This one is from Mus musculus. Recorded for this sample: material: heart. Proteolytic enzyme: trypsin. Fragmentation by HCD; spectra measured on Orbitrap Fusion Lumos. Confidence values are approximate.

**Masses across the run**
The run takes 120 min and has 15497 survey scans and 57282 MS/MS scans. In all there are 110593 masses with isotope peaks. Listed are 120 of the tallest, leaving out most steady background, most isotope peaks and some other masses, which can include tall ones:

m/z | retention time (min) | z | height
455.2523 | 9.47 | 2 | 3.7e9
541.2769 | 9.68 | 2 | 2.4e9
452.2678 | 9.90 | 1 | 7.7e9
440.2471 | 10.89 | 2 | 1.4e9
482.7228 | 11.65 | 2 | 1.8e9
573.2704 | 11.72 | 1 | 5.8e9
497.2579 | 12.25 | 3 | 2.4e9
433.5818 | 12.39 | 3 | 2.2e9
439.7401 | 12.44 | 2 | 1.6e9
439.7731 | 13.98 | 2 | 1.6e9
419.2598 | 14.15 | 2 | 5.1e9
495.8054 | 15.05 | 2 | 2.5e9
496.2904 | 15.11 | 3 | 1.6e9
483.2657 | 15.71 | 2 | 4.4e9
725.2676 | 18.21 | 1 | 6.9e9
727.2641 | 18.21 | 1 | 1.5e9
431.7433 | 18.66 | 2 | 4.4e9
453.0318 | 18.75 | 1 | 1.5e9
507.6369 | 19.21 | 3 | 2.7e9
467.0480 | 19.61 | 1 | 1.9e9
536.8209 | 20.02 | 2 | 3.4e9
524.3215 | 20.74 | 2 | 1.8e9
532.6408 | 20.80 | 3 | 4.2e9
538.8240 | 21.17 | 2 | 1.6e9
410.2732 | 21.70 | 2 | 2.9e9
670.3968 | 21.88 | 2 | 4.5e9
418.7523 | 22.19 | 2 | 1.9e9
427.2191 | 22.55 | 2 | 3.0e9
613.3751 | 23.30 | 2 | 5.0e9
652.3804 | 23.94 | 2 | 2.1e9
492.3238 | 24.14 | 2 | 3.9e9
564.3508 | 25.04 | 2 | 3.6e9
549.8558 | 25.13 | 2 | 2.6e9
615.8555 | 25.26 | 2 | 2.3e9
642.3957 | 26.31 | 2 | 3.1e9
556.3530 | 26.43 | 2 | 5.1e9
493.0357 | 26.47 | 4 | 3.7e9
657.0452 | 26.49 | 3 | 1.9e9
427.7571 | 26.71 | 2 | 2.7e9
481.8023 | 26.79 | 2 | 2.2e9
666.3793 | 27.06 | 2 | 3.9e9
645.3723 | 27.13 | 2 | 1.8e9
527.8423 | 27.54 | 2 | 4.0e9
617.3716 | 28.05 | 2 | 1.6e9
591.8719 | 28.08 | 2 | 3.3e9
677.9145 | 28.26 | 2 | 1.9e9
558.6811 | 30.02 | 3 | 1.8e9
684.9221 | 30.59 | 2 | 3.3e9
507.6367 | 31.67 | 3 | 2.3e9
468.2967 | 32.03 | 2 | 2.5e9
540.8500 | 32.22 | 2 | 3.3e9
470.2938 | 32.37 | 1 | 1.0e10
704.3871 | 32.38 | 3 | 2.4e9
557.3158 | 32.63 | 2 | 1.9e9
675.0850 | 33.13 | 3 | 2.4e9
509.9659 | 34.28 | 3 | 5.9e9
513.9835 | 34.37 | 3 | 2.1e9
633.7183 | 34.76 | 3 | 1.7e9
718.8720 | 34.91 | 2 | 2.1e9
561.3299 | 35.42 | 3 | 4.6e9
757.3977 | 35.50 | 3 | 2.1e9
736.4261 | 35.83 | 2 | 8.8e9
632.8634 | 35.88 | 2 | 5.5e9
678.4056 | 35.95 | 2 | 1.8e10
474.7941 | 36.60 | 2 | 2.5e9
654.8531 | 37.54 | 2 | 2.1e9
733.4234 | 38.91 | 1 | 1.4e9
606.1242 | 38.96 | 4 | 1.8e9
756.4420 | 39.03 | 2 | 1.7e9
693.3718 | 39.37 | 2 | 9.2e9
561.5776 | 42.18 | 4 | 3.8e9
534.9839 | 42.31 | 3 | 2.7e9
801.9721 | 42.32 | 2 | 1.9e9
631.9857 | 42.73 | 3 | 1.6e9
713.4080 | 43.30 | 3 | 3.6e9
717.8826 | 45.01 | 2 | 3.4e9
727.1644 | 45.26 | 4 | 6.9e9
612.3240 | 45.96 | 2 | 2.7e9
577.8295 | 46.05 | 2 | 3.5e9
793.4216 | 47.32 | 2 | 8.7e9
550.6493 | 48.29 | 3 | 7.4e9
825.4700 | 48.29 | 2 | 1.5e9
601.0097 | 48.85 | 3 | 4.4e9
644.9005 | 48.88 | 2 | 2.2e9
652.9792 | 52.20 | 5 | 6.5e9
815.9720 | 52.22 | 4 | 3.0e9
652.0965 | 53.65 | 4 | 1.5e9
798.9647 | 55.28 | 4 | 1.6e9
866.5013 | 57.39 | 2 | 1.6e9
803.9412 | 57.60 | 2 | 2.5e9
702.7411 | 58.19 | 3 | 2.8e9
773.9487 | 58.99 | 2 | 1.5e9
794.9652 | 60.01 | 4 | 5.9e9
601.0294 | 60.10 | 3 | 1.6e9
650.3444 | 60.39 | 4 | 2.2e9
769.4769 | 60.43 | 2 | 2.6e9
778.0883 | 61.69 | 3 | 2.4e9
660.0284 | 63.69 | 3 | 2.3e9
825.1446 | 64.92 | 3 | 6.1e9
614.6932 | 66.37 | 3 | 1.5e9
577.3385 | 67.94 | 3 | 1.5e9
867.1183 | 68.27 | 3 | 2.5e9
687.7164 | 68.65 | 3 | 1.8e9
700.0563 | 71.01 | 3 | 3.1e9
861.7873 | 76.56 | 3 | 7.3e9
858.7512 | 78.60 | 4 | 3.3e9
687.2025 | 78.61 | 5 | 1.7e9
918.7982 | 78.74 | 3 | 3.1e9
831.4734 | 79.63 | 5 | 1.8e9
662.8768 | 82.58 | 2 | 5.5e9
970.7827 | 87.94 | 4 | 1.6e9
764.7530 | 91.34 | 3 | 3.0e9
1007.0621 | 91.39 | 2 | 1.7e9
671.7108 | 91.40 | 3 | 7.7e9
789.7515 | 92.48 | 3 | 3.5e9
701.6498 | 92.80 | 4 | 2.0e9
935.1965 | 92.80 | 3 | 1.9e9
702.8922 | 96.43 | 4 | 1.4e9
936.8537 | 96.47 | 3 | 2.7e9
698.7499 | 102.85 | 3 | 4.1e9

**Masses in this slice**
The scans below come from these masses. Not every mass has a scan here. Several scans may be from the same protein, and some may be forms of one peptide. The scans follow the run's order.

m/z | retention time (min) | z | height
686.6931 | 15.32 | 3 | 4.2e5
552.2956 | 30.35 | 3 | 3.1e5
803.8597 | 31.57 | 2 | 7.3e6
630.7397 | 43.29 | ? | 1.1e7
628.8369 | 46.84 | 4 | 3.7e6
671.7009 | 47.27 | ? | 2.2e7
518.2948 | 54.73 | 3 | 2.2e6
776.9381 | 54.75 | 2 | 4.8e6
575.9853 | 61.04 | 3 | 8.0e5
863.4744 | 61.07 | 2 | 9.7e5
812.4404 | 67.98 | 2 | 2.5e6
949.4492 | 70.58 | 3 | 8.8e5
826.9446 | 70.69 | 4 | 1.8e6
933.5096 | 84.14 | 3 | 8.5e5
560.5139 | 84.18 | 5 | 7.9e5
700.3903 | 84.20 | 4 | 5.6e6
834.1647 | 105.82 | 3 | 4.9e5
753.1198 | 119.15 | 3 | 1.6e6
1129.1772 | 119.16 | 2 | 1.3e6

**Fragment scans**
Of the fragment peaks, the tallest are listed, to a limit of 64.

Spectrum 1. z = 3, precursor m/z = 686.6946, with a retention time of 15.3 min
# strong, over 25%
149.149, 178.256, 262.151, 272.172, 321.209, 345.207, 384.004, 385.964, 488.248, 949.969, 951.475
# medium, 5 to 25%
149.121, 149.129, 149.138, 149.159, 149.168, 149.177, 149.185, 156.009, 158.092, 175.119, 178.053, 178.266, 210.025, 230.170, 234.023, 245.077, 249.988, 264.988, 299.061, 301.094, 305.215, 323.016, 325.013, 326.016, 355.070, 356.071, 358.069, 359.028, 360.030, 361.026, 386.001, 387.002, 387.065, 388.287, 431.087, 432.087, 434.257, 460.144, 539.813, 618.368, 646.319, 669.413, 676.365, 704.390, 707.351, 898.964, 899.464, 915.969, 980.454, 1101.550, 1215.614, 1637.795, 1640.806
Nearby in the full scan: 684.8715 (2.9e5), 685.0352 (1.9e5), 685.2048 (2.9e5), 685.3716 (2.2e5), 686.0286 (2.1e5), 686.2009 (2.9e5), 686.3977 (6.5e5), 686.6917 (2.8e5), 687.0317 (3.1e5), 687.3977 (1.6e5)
Peak identities: 175.119: y1 +R; 262.151: y2 +S; 646.319: y6; 539.813: y7 2+ +K(tmtpro); 676.365: y10 2+ +GTD; 434.257: b1 +(tmtpro)-E; 707.351: b4 +ASD; 980.454: b7 +GTD; 898.964: b12 2+; 158.092: y1-NH3; 305.215: whole tag; 899.464: b12 2+ M+1
Peptide call: (tmtpro)-EASDGTDK(tmtpro)APTDSR, 0.90

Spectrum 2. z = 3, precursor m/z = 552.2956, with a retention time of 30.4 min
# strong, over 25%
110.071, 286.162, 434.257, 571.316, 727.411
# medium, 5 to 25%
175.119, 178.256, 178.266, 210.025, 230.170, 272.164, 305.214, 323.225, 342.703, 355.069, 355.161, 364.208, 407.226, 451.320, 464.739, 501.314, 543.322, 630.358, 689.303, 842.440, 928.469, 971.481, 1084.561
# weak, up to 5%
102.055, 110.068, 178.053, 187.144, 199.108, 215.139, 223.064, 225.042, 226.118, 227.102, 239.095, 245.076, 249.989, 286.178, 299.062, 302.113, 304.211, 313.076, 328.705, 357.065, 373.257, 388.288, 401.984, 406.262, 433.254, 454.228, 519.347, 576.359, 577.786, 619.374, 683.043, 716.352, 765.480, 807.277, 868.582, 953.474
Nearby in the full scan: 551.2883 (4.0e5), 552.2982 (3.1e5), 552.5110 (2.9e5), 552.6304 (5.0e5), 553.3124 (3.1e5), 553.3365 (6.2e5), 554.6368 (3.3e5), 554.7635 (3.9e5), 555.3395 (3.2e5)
Peak identities: 175.119: y1 +R; 373.257: y3 +VV; 501.314: y4 +Q; 630.358: y5 +E; 727.411: y6 +P; 364.208: y6 2+; 842.440: y7 +D; 971.481: y8 +E; 1084.561: y9 +I; 434.257: b1 +(tmtpro)-E; 571.316: b2 +H; 286.162: b2 2+; 342.703: b3 2+ +I; 407.226: b4 2+ +E; 928.469: b5 +D; 464.739: b5 2+; 577.786: b7 2+ +PE; 953.474: y8-H2O; 406.262: a1; 543.322: a2; 199.108: int. PE-CO; 227.102: int. PE; 245.076: int. ED; 355.161: int. PEQ; 454.228: int. PEQV; 102.055: E immonium; 110.071: H immonium; 305.214: whole tag
Peptide call: (tmtpro)-EHIEDPEQVVR, 0.99

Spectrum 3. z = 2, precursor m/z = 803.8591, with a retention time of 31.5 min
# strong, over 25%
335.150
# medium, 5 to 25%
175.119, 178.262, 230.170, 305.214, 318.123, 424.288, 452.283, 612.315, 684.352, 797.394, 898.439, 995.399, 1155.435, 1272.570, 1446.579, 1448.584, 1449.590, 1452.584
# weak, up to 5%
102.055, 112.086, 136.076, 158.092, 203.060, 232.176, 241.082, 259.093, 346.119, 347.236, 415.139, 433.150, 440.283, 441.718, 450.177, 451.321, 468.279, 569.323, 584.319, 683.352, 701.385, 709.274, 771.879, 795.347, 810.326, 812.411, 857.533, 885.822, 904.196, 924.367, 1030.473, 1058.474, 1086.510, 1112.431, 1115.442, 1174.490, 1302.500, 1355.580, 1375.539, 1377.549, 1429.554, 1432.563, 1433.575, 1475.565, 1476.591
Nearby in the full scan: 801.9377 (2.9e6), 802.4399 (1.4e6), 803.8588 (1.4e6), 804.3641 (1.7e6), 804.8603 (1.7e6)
Peak identities: 175.119: y1 +R; 335.150: y2 +C(cam); 450.177: y3 +D; 709.274: y5 +C(cam)V; 810.326: y6 +T; 924.367: y7 +N; 995.399: y8 +A; 1155.435: y9 +C(cam); 452.283: b1 +(tmtpro)-F; 612.315: b2 +C(cam); 683.352: b3 +A; 797.394: b4 +N; 898.439: b5 +T; 1058.474: b6 +C(cam); 1272.570: b8 +VD; 158.092: y1-NH3; 318.123: y2-NH3; 433.150: y3-NH3; 424.288: a1; 584.319: a2; 1030.473: a6; 795.347: precursor-NH3 2+; 346.119: int. C(cam)AN; 112.086: R-NH3 immonium; 305.214: whole tag
Peptide call: (tmtpro)-FC(cam)ANTC(cam)VDC(cam)R, 0.99

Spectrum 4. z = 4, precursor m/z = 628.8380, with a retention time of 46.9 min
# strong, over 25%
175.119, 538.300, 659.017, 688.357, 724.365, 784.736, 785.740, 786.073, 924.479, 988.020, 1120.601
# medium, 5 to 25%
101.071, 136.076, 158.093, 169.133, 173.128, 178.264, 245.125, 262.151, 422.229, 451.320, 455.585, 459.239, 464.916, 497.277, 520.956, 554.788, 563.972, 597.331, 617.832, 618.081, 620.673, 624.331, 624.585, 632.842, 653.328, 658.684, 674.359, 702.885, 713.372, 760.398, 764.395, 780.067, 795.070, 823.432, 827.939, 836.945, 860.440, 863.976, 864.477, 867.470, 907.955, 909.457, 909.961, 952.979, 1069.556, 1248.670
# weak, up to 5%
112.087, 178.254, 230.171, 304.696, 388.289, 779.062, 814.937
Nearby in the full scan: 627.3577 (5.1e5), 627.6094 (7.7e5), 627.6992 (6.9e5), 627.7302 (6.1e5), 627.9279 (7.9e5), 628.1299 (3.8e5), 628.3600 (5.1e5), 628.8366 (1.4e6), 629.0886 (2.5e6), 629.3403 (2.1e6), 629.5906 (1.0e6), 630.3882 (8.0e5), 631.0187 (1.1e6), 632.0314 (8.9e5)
Peak identities: 175.119: y1 +R; 262.151: y2 +S; 538.300: y4 +YI; 653.328: y5 +D; 724.365: y6 +A; 823.432: y7 +V; 924.479: y8 +T; 1120.601: y10 +PV; 1248.670: y11 +Q; 702.885: y12 2+ +R; 760.398: y13 2+ +D; 860.440: y15 2+ +AE; 952.979: y17 2+ +GQ; 304.696: b2 2+ +(tmtpro)-FR; 497.277: b6 2+; 554.788: b7 2+ +D; 632.842: b8 2+ +R; 422.229: b8 3+; 464.916: b9 3+ +Q; 563.972: b12 3+ +PVT; 620.673: b14 3+ +VA; 988.020: b15 2+ +D; 659.017: b15 3+; 1069.556: b16 2+ +Y; 713.372: b16 3+; 158.093: y1-NH3; 245.125: y2-NH3; 688.357: b9-NH3 2+; 836.945: b12-NH3 2+; 624.331: precursor-H2O 4+; 624.585: precursor-NH3 4+; 101.071: Q immonium; 112.087: R-NH3 immonium; 136.076: Y immonium
Peptide call: (tmtpro)-FRGQAEDRQPVTVADYISR, 0.99

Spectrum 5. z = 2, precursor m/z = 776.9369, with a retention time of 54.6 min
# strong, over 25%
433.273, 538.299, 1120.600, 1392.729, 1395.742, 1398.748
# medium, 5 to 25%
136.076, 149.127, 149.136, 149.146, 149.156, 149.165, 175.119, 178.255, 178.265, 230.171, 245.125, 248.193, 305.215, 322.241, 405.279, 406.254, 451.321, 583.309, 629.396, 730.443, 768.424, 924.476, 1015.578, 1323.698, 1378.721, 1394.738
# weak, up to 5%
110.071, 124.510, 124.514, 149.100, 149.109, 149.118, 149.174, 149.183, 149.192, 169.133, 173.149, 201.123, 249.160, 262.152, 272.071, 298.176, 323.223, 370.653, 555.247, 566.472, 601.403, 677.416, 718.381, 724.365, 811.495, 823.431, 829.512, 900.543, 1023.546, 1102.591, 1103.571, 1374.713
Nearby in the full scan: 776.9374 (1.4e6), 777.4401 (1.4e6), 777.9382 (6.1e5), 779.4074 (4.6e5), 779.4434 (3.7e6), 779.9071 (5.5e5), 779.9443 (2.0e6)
Against scan 4, this peptide measures about 959.46 Da lighter. Shared peaks include scan 4's y1, y2, y4, y6, y7, y8 and y10.
Peak identities: 175.119: y1 +R; 262.152: y2 +S; 538.299: y4 +YI; 724.365: y6 +AD; 823.431: y7 +V; 924.476: y8 +T; 1023.546: y9 +V; 1120.600: y10 +P; 433.273: b1 +(tmtpro)-Q; 629.396: b3 +PV; 730.443: b4 +T; 829.512: b5 +V; 900.543: b6 +A; 1015.578: b7 +D; 245.125: y2-NH3; 1102.591: y10-H2O; 1103.571: y10-NH3; 811.495: b5-H2O; 405.279: a1; 601.403: a3; 768.424: precursor-NH3 2+; 201.123: int. VT; 298.176: int. PVT; 583.309: int. PVTVAD; 136.076: Y immonium; 305.215: whole tag
Peptide call: (tmtpro)-QPVTVADYISR, 0.99

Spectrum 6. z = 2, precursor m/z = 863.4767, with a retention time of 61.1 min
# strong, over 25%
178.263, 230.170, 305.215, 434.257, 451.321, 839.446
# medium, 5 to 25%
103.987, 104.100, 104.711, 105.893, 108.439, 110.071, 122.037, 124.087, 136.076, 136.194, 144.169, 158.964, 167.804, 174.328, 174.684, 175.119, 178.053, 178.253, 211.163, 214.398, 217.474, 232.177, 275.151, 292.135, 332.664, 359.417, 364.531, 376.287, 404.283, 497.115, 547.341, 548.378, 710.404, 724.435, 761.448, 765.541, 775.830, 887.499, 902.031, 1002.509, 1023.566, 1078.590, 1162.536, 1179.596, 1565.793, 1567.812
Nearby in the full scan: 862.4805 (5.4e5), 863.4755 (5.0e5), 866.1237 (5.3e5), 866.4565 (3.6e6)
Peak identities: 451.321: y1 +K(tmtpro); 724.435: y3 +C(cam)I; 887.499: y4 +Y; 1179.596: y6 +YE; 434.257: b1 +(tmtpro)-E; 547.341: b2 +L; 710.404: b3 +Y; 839.446: b4 +E; 1002.509: b5 +Y; 1162.536: b6 +C(cam); 136.076: Y immonium; 305.215: whole tag
Peptide call: (tmtpro)-ELYEYC(cam)IK(tmtpro), 0.99

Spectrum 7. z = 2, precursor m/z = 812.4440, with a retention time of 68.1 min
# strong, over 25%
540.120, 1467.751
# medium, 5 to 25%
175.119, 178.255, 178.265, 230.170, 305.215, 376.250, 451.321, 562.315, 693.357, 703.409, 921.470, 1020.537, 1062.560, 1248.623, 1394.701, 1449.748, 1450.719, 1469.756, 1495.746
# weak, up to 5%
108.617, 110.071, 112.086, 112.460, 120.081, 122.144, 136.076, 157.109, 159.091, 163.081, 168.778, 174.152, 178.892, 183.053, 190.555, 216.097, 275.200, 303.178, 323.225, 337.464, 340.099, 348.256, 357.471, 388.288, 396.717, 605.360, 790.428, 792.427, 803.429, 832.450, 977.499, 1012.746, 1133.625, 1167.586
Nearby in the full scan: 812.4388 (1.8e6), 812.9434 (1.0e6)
Peak identities: 175.119: y1 +R; 303.178: y2 +Q; 703.409: y6; 832.450: y7 +E; 1062.560: y9 +MV; 1248.623: y11 +GE; 376.250: b1 +(tmtpro)-A; 562.315: b3 +GE; 693.357: b4 +M; 792.427: b5 +V; 921.470: b6 +E; 1020.537: b7 +V; 1133.625: b8 +L; 1449.748: b11 +TSQ; 157.109: y1-H2O; 348.256: a1; 803.429: precursor-H2O 2+; 112.086: R-NH3 immonium; 305.215: whole tag
Peptide call: (tmtpro)-AGEMVEVLTSQR, 0.99

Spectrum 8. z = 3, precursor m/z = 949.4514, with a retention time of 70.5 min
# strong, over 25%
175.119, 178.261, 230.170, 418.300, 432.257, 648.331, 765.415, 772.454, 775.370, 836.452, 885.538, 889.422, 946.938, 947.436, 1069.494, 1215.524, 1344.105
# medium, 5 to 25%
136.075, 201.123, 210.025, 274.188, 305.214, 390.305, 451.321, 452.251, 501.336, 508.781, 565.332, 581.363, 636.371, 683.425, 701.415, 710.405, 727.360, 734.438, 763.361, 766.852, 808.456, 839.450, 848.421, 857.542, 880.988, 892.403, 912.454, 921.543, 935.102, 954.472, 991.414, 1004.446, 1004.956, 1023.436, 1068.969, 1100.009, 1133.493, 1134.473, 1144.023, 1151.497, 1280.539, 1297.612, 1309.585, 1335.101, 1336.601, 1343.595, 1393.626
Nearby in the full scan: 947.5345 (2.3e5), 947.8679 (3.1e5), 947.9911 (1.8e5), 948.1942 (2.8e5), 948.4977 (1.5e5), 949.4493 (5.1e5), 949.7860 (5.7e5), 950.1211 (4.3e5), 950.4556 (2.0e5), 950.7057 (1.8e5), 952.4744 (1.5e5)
Peak identities: 175.119: y1 +R; 274.188: y2 +V; 432.257: y4 +GT; 648.331: y6 +SE; 763.361: y7 +D; 892.403: y8 +E; 1023.436: y9 +M; 1151.497: y10 +Q; 1280.539: y11 +E; 1393.626: y12 +L; 775.370: y13 2+ +R; 889.422: y15 2+ +LD; 946.938: y16 2+ +D; 1004.446: y17 2+ +D; 1068.969: y18 2+ +E; 1133.493: y19 2+ +E; 418.300: b1 +(tmtpro)-L; 581.363: b2 +Y; 710.405: b3 +E; 839.450: b4 +E; 954.472: b5 +D; 1069.494: b6 +D; 1297.612: b8 +LD; 727.360: b9 2+ +R; 848.421: b11 2+ +LE; 912.454: b12 2+ +Q; 1100.009: b15 2+ +MED; 1336.601: b20 2+; 1134.473: y10-NH3; 766.852: y13-NH3 2+; 390.305: a1; 201.123: int. TV; 136.075: Y immonium; 305.214: whole tag; 947.436: y16 2+ M+1; 1004.956: y17 2+ M+1
Peptide call: (tmtpro)-LYEEDDLDRLEQMEDSEGTVR, 0.99

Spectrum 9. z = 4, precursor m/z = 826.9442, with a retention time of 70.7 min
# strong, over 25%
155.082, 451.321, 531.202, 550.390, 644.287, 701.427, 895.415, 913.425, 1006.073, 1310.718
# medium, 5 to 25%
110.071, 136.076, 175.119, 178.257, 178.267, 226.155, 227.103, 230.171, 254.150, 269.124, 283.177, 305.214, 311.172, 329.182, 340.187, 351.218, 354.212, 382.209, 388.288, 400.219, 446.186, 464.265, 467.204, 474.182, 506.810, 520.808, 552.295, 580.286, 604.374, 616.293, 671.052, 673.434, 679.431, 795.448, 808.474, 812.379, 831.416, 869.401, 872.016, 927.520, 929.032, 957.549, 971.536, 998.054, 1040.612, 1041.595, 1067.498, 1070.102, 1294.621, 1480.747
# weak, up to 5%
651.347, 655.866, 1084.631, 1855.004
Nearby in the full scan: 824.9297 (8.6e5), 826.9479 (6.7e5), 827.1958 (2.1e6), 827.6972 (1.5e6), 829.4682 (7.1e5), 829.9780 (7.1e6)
Peak identities: 451.321: y1 +K(tmtpro); 550.390: y2 +V; 679.431: y3 +E; 808.474: y4 +E; 971.536: y5 +Y; 1084.631: y6 +L; 1310.718: y8 +PE; 655.866: y8 2+; 872.016: y9 2+ +K(tmtpro); 929.032: y10 2+ +N; 957.549: y11 2+ +G; 1006.073: y12 2+ +P; 671.052: y12 3+; 1041.595: y13 2+ +A; 1070.102: y14 2+ +G; 474.182: b3 +(ac)-M(ox)FH; 531.202: b4 +G; 644.287: b5 +I; 812.379: b7 +PA; 913.425: b8 +T; 1067.498: b10 +PG; 1294.621: b13 +VGA; 467.204: b4-CH4SO; 580.286: b5-CH4SO; 895.415: b8-H2O; 446.186: a3; 616.293: a5; 155.082: int. PG; 227.103: int. PE; 254.150: int. PGV; 269.124: int. PGN; 311.172: int. PGVG; 340.187: int. PEL; 382.209: int. PGVGA; 604.374: int. GNK(tmtpro); 701.427: int. PGNK(tmtpro); 927.520: int. PGNK(tmtpro)PE; 110.071: H immonium; 136.076: Y immonium; 305.214: whole tag
Peptide call: (ac)-M(ox)FHGIPATPGVGAPGNK(tmtpro)PELYEEVK(tmtpro), 0.99

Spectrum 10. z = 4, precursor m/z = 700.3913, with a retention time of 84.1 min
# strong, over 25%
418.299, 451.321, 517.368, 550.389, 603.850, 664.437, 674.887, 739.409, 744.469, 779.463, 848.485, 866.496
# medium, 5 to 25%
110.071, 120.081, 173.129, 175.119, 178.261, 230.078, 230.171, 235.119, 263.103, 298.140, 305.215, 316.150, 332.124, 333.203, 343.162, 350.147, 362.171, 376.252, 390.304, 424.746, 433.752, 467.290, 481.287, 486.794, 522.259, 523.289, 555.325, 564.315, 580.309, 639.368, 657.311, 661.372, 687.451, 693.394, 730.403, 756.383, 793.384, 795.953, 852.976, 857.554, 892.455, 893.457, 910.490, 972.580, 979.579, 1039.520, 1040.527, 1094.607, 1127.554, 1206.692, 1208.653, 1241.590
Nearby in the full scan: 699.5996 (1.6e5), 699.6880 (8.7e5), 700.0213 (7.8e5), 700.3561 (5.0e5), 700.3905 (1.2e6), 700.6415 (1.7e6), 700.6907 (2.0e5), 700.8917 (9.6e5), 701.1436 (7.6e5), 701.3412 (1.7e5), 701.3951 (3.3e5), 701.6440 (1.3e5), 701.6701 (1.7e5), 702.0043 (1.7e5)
Peak identities: 451.321: y1 +K(tmtpro); 550.389: y2 +V; 687.451: y3 +H; 744.469: y4 +G; 857.554: y5 +I; 972.580: y6 +D; 486.794: y6 2+; 555.325: y7 2+ +H; 1206.692: y8 +P; 603.850: y8 2+; 639.368: y9 2+ +A; 674.887: y10 2+ +A; 739.409: y11 2+ +E; 795.953: y12 2+ +L; 852.976: y13 2+ +N; 910.490: y14 2+ +D; 418.299: b1 +(tmtpro)-I; 517.368: b2 +V; 664.437: b3 +F; 779.463: b4 +D; 866.496: b5 +S; 979.579: b6 +I; 1094.607: b7 +D; 1208.653: b8 +N; 730.403: y11-H2O 2+; 848.485: b5-H2O; 390.304: a1; 230.078: int. DN; 235.119: int. PH; 263.103: int. FD; 298.140: int. DSI-H2O; 316.150: int. DSI; 343.162: int. IDN; 350.147: int. PHD; 362.171: int. VFD; 657.311: int. PHDIGH; 110.071: H immonium; 120.081: F immonium; 305.215: whole tag
Peptide call: (tmtpro)-IVFDSIDNLEAAPHDIGHVK(tmtpro), 0.99

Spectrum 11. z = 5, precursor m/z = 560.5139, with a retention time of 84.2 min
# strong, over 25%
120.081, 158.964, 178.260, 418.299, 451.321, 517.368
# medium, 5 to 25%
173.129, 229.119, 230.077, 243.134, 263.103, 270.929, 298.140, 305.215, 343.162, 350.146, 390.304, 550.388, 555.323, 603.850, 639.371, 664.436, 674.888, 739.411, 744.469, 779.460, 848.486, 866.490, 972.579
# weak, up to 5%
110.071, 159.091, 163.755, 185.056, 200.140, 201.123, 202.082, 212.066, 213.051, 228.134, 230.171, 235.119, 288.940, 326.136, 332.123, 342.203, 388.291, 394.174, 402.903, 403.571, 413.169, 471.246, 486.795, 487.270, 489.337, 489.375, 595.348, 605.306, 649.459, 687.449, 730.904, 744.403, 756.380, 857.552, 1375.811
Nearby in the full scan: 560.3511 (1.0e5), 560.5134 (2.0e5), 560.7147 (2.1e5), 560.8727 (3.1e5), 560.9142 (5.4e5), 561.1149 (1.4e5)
The same neutral mass as scan 10, in a different charge state and at about the same time. Recurring here: scan 10's y5, y6, y6 2+, y7 2+, y8 2+, y9 2+, y10 2+ and y11 2+.
Peak identities: 451.321: y1 +K(tmtpro); 550.388: y2 +V; 687.449: y3 +H; 744.469: y4 +G; 857.552: y5 +I; 972.579: y6 +D; 486.795: y6 2+; 555.323: y7 2+ +H; 603.850: y8 2+ +P; 402.903: y8 3+; 639.371: y9 2+ +A; 674.888: y10 2+ +A; 739.411: y11 2+ +E; 418.299: b1 +(tmtpro)-I; 517.368: b2 +V; 664.436: b3 +F; 779.460: b4 +D; 866.490: b5 +S; 848.486: b5-H2O; 390.304: a1; 489.375: a2; 173.129: int. SI-CO; 200.140: int. NL-CO; 201.123: int. SI; 202.082: int. DN-CO; 228.134: int. NL; 229.119: int. ID; 230.077: int. DN; 235.119: int. PH; 243.134: int. LE; 263.103: int. FD; 343.162: int. IDN; 350.146: int. PHD; 110.071: H immonium; 120.081: F immonium; 305.215: whole tag
Peptide call: (tmtpro)-IVFDSIDNLEAAPHDIGHVK(tmtpro), 0.99

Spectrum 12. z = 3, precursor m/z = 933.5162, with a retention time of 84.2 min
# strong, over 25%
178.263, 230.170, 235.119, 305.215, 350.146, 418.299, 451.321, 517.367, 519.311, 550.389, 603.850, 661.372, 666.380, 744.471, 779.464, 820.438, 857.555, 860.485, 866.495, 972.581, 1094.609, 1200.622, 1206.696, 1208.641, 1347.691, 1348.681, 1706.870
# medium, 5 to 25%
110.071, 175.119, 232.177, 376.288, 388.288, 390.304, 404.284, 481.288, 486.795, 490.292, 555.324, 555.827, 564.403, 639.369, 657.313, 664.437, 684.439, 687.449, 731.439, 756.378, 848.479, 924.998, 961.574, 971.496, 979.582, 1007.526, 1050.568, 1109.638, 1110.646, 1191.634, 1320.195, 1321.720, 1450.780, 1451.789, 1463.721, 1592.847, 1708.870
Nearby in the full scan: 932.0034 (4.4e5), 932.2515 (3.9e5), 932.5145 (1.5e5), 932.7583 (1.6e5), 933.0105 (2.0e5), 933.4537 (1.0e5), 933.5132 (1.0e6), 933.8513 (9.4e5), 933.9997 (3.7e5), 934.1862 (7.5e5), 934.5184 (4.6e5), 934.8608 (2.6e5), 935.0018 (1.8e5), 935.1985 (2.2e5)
The same neutral mass as scan 11, at another charge and at about the same time. Recurring here: scan 11's y3, y4, y5, y6, y6 2+, y7 2+, y8 2+ and y9 2+.
Peak identities: 451.321: y1 +K(tmtpro); 550.389: y2 +V; 687.449: y3 +H; 744.471: y4 +G; 857.555: y5 +I; 972.581: y6 +D; 486.795: y6 2+; 1109.638: y7 +H; 555.324: y7 2+; 1206.696: y8 +P; 603.850: y8 2+; 639.369: y9 2+ +A; 418.299: b1 +(tmtpro)-I; 517.367: b2 +V; 664.437: b3 +F; 779.464: b4 +D; 866.495: b5 +S; 979.582: b6 +I; 1094.609: b7 +D; 1208.641: b8 +N; 1450.780: b10 +LE; 1592.847: b12 +AA; 971.496: b15 2+ +PHD; 666.380: y10-NH3 2+; 848.479: b5-H2O; 961.574: b6-H2O; 1191.634: b8-NH3; 390.304: a1; 235.119: int. PH; 350.146: int. PHD; 657.313: int. PHDIGH; 110.071: H immonium; 305.215: whole tag; 555.827: y7 2+ M+1; 1110.646: y7 M+1; 1451.789: b10 M+1
Peptide call: (tmtpro)-IVFDSIDNLEAAPHDIGHVK(tmtpro), 0.99

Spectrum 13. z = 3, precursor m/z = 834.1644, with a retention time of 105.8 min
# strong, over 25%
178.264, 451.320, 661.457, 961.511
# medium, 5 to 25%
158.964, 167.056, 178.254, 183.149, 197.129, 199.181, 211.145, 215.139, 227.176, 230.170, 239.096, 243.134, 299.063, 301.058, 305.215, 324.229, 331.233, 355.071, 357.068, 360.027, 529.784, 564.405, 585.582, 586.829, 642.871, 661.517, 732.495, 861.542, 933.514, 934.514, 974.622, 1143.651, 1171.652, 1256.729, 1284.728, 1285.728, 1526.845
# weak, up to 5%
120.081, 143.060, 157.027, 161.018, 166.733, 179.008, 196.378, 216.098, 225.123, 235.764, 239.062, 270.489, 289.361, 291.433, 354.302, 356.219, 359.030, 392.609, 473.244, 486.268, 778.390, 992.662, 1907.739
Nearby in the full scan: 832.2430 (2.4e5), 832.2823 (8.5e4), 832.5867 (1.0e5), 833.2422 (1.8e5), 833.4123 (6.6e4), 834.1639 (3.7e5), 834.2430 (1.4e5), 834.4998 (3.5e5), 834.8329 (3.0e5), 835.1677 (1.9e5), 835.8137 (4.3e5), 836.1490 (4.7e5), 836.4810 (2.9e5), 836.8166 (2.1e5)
Peak identities: 451.320: y1 +K(tmtpro); 564.405: y2 +L; 661.457: y3 +P; 331.233: y3 2+; 732.495: y4 +A; 861.542: y5 +E; 974.622: y6 +L; 486.268: b4; 961.511: b8; 529.784: b9 2+ +P; 1171.652: b10 +I; 1284.728: b11 +L; 642.871: b11 2+; 933.514: a8; 1143.651: a10; 1256.729: a11; 183.149: int. PI-CO; 199.181: int. IL-CO; 211.145: int. PI; 215.139: int. EI-CO; 216.098: int. SQ; 225.123: int. EI-H2O; 227.176: int. IL; 243.134: int. EI; 324.229: int. PIL; 356.219: int. LLE; 120.081: F immonium; 305.215: whole tag; 934.514: a8 M+1; 1285.728: b11 M+1
Peptide call: SREIFLSQPILLELEAPLK(tmtpro), 0.99

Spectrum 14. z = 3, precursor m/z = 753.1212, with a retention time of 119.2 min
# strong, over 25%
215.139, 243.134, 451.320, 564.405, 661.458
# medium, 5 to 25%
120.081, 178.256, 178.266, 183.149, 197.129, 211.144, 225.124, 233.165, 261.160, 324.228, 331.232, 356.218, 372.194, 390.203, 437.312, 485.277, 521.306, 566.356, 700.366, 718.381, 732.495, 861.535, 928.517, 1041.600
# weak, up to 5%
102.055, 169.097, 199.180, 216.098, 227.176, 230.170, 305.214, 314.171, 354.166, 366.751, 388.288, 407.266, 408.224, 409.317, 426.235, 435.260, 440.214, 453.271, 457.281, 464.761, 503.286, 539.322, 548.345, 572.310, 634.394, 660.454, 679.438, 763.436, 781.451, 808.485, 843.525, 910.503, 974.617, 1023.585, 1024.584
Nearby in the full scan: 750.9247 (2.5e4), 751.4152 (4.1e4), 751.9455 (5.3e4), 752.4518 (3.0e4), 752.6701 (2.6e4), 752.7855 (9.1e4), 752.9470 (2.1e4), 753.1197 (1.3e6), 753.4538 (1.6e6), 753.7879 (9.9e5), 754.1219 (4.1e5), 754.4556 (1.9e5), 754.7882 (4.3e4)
Relative to scan 13, this peptide measures about 243.13 Da lighter. Recurring here: scan 13's y1, y2, y3, y3 2+, y4, y5 and y6. Moved by the same mass: scan 13's b4 to 243.134 (b2 here), b8 to 718.381 (b6 here), b10 to 928.517 (b8 here), b11 to 1041.600 (b9 here).
Peak identities: 451.320: y1 +K(tmtpro); 564.405: y2 +L; 661.458: y3 +P; 331.232: y3 2+; 732.495: y4 +A; 366.751: y4 2+; 861.535: y5 +E; 974.617: y6 +L; 243.134: b2 +EI; 390.203: b3 +F; 503.286: b4 +L; 718.381: b6 +SQ; 928.517: b8 +PI; 1041.600: b9 +L; 843.525: y5-H2O; 225.124: b2-H2O; 372.194: b3-H2O; 485.277: b4-H2O; 572.310: b5-H2O; 700.366: b6-H2O; 910.503: b8-H2O; 1023.585: b9-H2O; 102.055: a1; 215.139: a2; 169.097: int. AP; 183.149: int. PI-CO; 199.180: int. IL-CO; 211.144: int. PI; 216.098: int. SQ; 227.176: int. IL; 233.165: int. IF-CO; 261.160: int. IF; 314.171: int. LEA; 324.228: int. PIL; 356.218: int. LLE; 426.235: int. LSQP; 437.312: int. PILL; 566.356: int. PILLE; 679.438: int. PILLEL; 120.081: F immonium; 305.214: whole tag; 1024.584: b9-H2O M+1
Peptide call: EIFLSQPILLELEAPLK(tmtpro), 0.99

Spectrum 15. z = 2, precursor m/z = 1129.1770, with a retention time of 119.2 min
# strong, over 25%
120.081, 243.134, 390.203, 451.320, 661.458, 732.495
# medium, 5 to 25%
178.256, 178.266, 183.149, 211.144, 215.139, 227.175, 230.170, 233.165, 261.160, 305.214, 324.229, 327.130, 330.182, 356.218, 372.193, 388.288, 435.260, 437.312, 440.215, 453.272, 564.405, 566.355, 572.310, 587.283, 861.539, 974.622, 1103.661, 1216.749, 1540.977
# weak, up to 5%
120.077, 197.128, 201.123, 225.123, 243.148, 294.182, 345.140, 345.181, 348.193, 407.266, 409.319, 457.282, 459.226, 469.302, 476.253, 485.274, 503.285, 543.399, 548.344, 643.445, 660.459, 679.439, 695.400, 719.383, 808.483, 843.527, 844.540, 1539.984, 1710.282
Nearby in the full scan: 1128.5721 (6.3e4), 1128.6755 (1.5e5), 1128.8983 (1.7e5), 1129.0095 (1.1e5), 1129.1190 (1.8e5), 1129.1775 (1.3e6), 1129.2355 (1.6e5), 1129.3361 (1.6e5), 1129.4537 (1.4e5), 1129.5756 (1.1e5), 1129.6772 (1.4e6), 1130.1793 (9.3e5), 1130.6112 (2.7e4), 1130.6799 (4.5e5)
Same neutral mass as scan 14, at another charge and at about the same time. Shared peaks include that scan's b3, b4, y1, y2, y3, y4, y5 and y6.
Peak identities: 451.320: y1 +K(tmtpro); 564.405: y2 +L; 661.458: y3 +P; 732.495: y4 +A; 861.539: y5 +E; 974.622: y6 +L; 1103.661: y7 +E; 1216.749: y8 +L; 243.134: b2 +EI; 390.203: b3 +F; 503.285: b4 +L; 643.445: y3-H2O; 843.527: y5-H2O; 225.123: b2-H2O; 372.193: b3-H2O; 485.274: b4-H2O; 572.310: b5-H2O; 215.139: a2; 183.149: int. PI-CO; 201.123: int. LS; 211.144: int. PI; 227.175: int. IL; 233.165: int. IF-CO; 261.160: int. IF; 324.229: int. PIL; 330.182: int. FLS-H2O; 348.193: int. FLS; 356.218: int. LLE; 437.312: int. PILL; 469.302: int. ILLE; 476.253: int. FLSQ; 566.355: int. PILLE; 679.439: int. PILLEL; 120.081: F immonium; 305.214: whole tag
Peptide call: EIFLSQPILLELEAPLK(tmtpro), 0.99

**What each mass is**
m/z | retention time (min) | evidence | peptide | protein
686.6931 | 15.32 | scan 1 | (tmtpro)-EASDGTDK(tmtpro)APTDSR | Ppfibp1
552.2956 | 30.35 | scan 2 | (tmtpro)-EHIEDPEQVVR | Dohh
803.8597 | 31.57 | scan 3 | (tmtpro)-FC(cam)ANTC(cam)VDC(cam)R | Fhl1
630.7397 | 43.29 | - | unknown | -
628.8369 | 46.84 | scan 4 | (tmtpro)-FRGQAEDRQPVTVADYISR | Fxr1
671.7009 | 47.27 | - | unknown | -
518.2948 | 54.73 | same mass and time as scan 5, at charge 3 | (tmtpro)-QPVTVADYISR | Fxr1 (or a close relative)
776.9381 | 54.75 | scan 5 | (tmtpro)-QPVTVADYISR | Fxr1 (or a close relative)
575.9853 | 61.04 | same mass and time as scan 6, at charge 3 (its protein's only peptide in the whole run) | (tmtpro)-ELYEYC(cam)IK(tmtpro) | Bud31 (rests on one peptide)
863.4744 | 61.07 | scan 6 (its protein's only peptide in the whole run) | (tmtpro)-ELYEYC(cam)IK(tmtpro) | Bud31 (rests on one peptide)
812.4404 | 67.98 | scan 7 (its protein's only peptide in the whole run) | (tmtpro)-AGEMVEVLTSQR | Sec14l3 (rests on one peptide)
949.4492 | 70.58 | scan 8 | (tmtpro)-LYEEDDLDRLEQMEDSEGTVR | Ppfibp1
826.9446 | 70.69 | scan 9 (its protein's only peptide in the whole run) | (ac)-M(ox)FHGIPATPGVGAPGNK(tmtpro)PELYEEVK(tmtpro) | Vps28 (rests on one peptide)
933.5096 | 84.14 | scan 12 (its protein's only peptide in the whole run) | (tmtpro)-IVFDSIDNLEAAPHDIGHVK(tmtpro) | Nagk (rests on one peptide)
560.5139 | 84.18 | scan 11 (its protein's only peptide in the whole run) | (tmtpro)-IVFDSIDNLEAAPHDIGHVK(tmtpro) | Nagk (rests on one peptide)
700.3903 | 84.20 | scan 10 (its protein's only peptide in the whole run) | (tmtpro)-IVFDSIDNLEAAPHDIGHVK(tmtpro) | Nagk (rests on one peptide)
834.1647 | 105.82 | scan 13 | SREIFLSQPILLELEAPLK(tmtpro) | Ppp1cb (or a close relative)
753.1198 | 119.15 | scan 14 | EIFLSQPILLELEAPLK(tmtpro) | Ppp1cb (or a close relative)
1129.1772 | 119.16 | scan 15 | EIFLSQPILLELEAPLK(tmtpro) | Ppp1cb (or a close relative)

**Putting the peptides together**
- Scans 1 and 8: 2 peptides of Liprin-beta-1 (Ppfibp1, Q8C8U0). These scans cover residues 442-455 and 908-928 of its 969 residues.
- Scans 4 and 5: 2 peptides of RNA-binding protein FXR1 (Fxr1, Q61584). These scans cover residues 581-599 of its 677 residues. 1 of the peptides could also come from a close relative.
- Scans 13, 14 and 15: 2 peptides of Serine/threonine-protein phosphatase PP1-beta catalytic subunit (Ppp1cb, P62141). These scans cover residues 41-59 of its 327 residues. Each could also come from a close relative.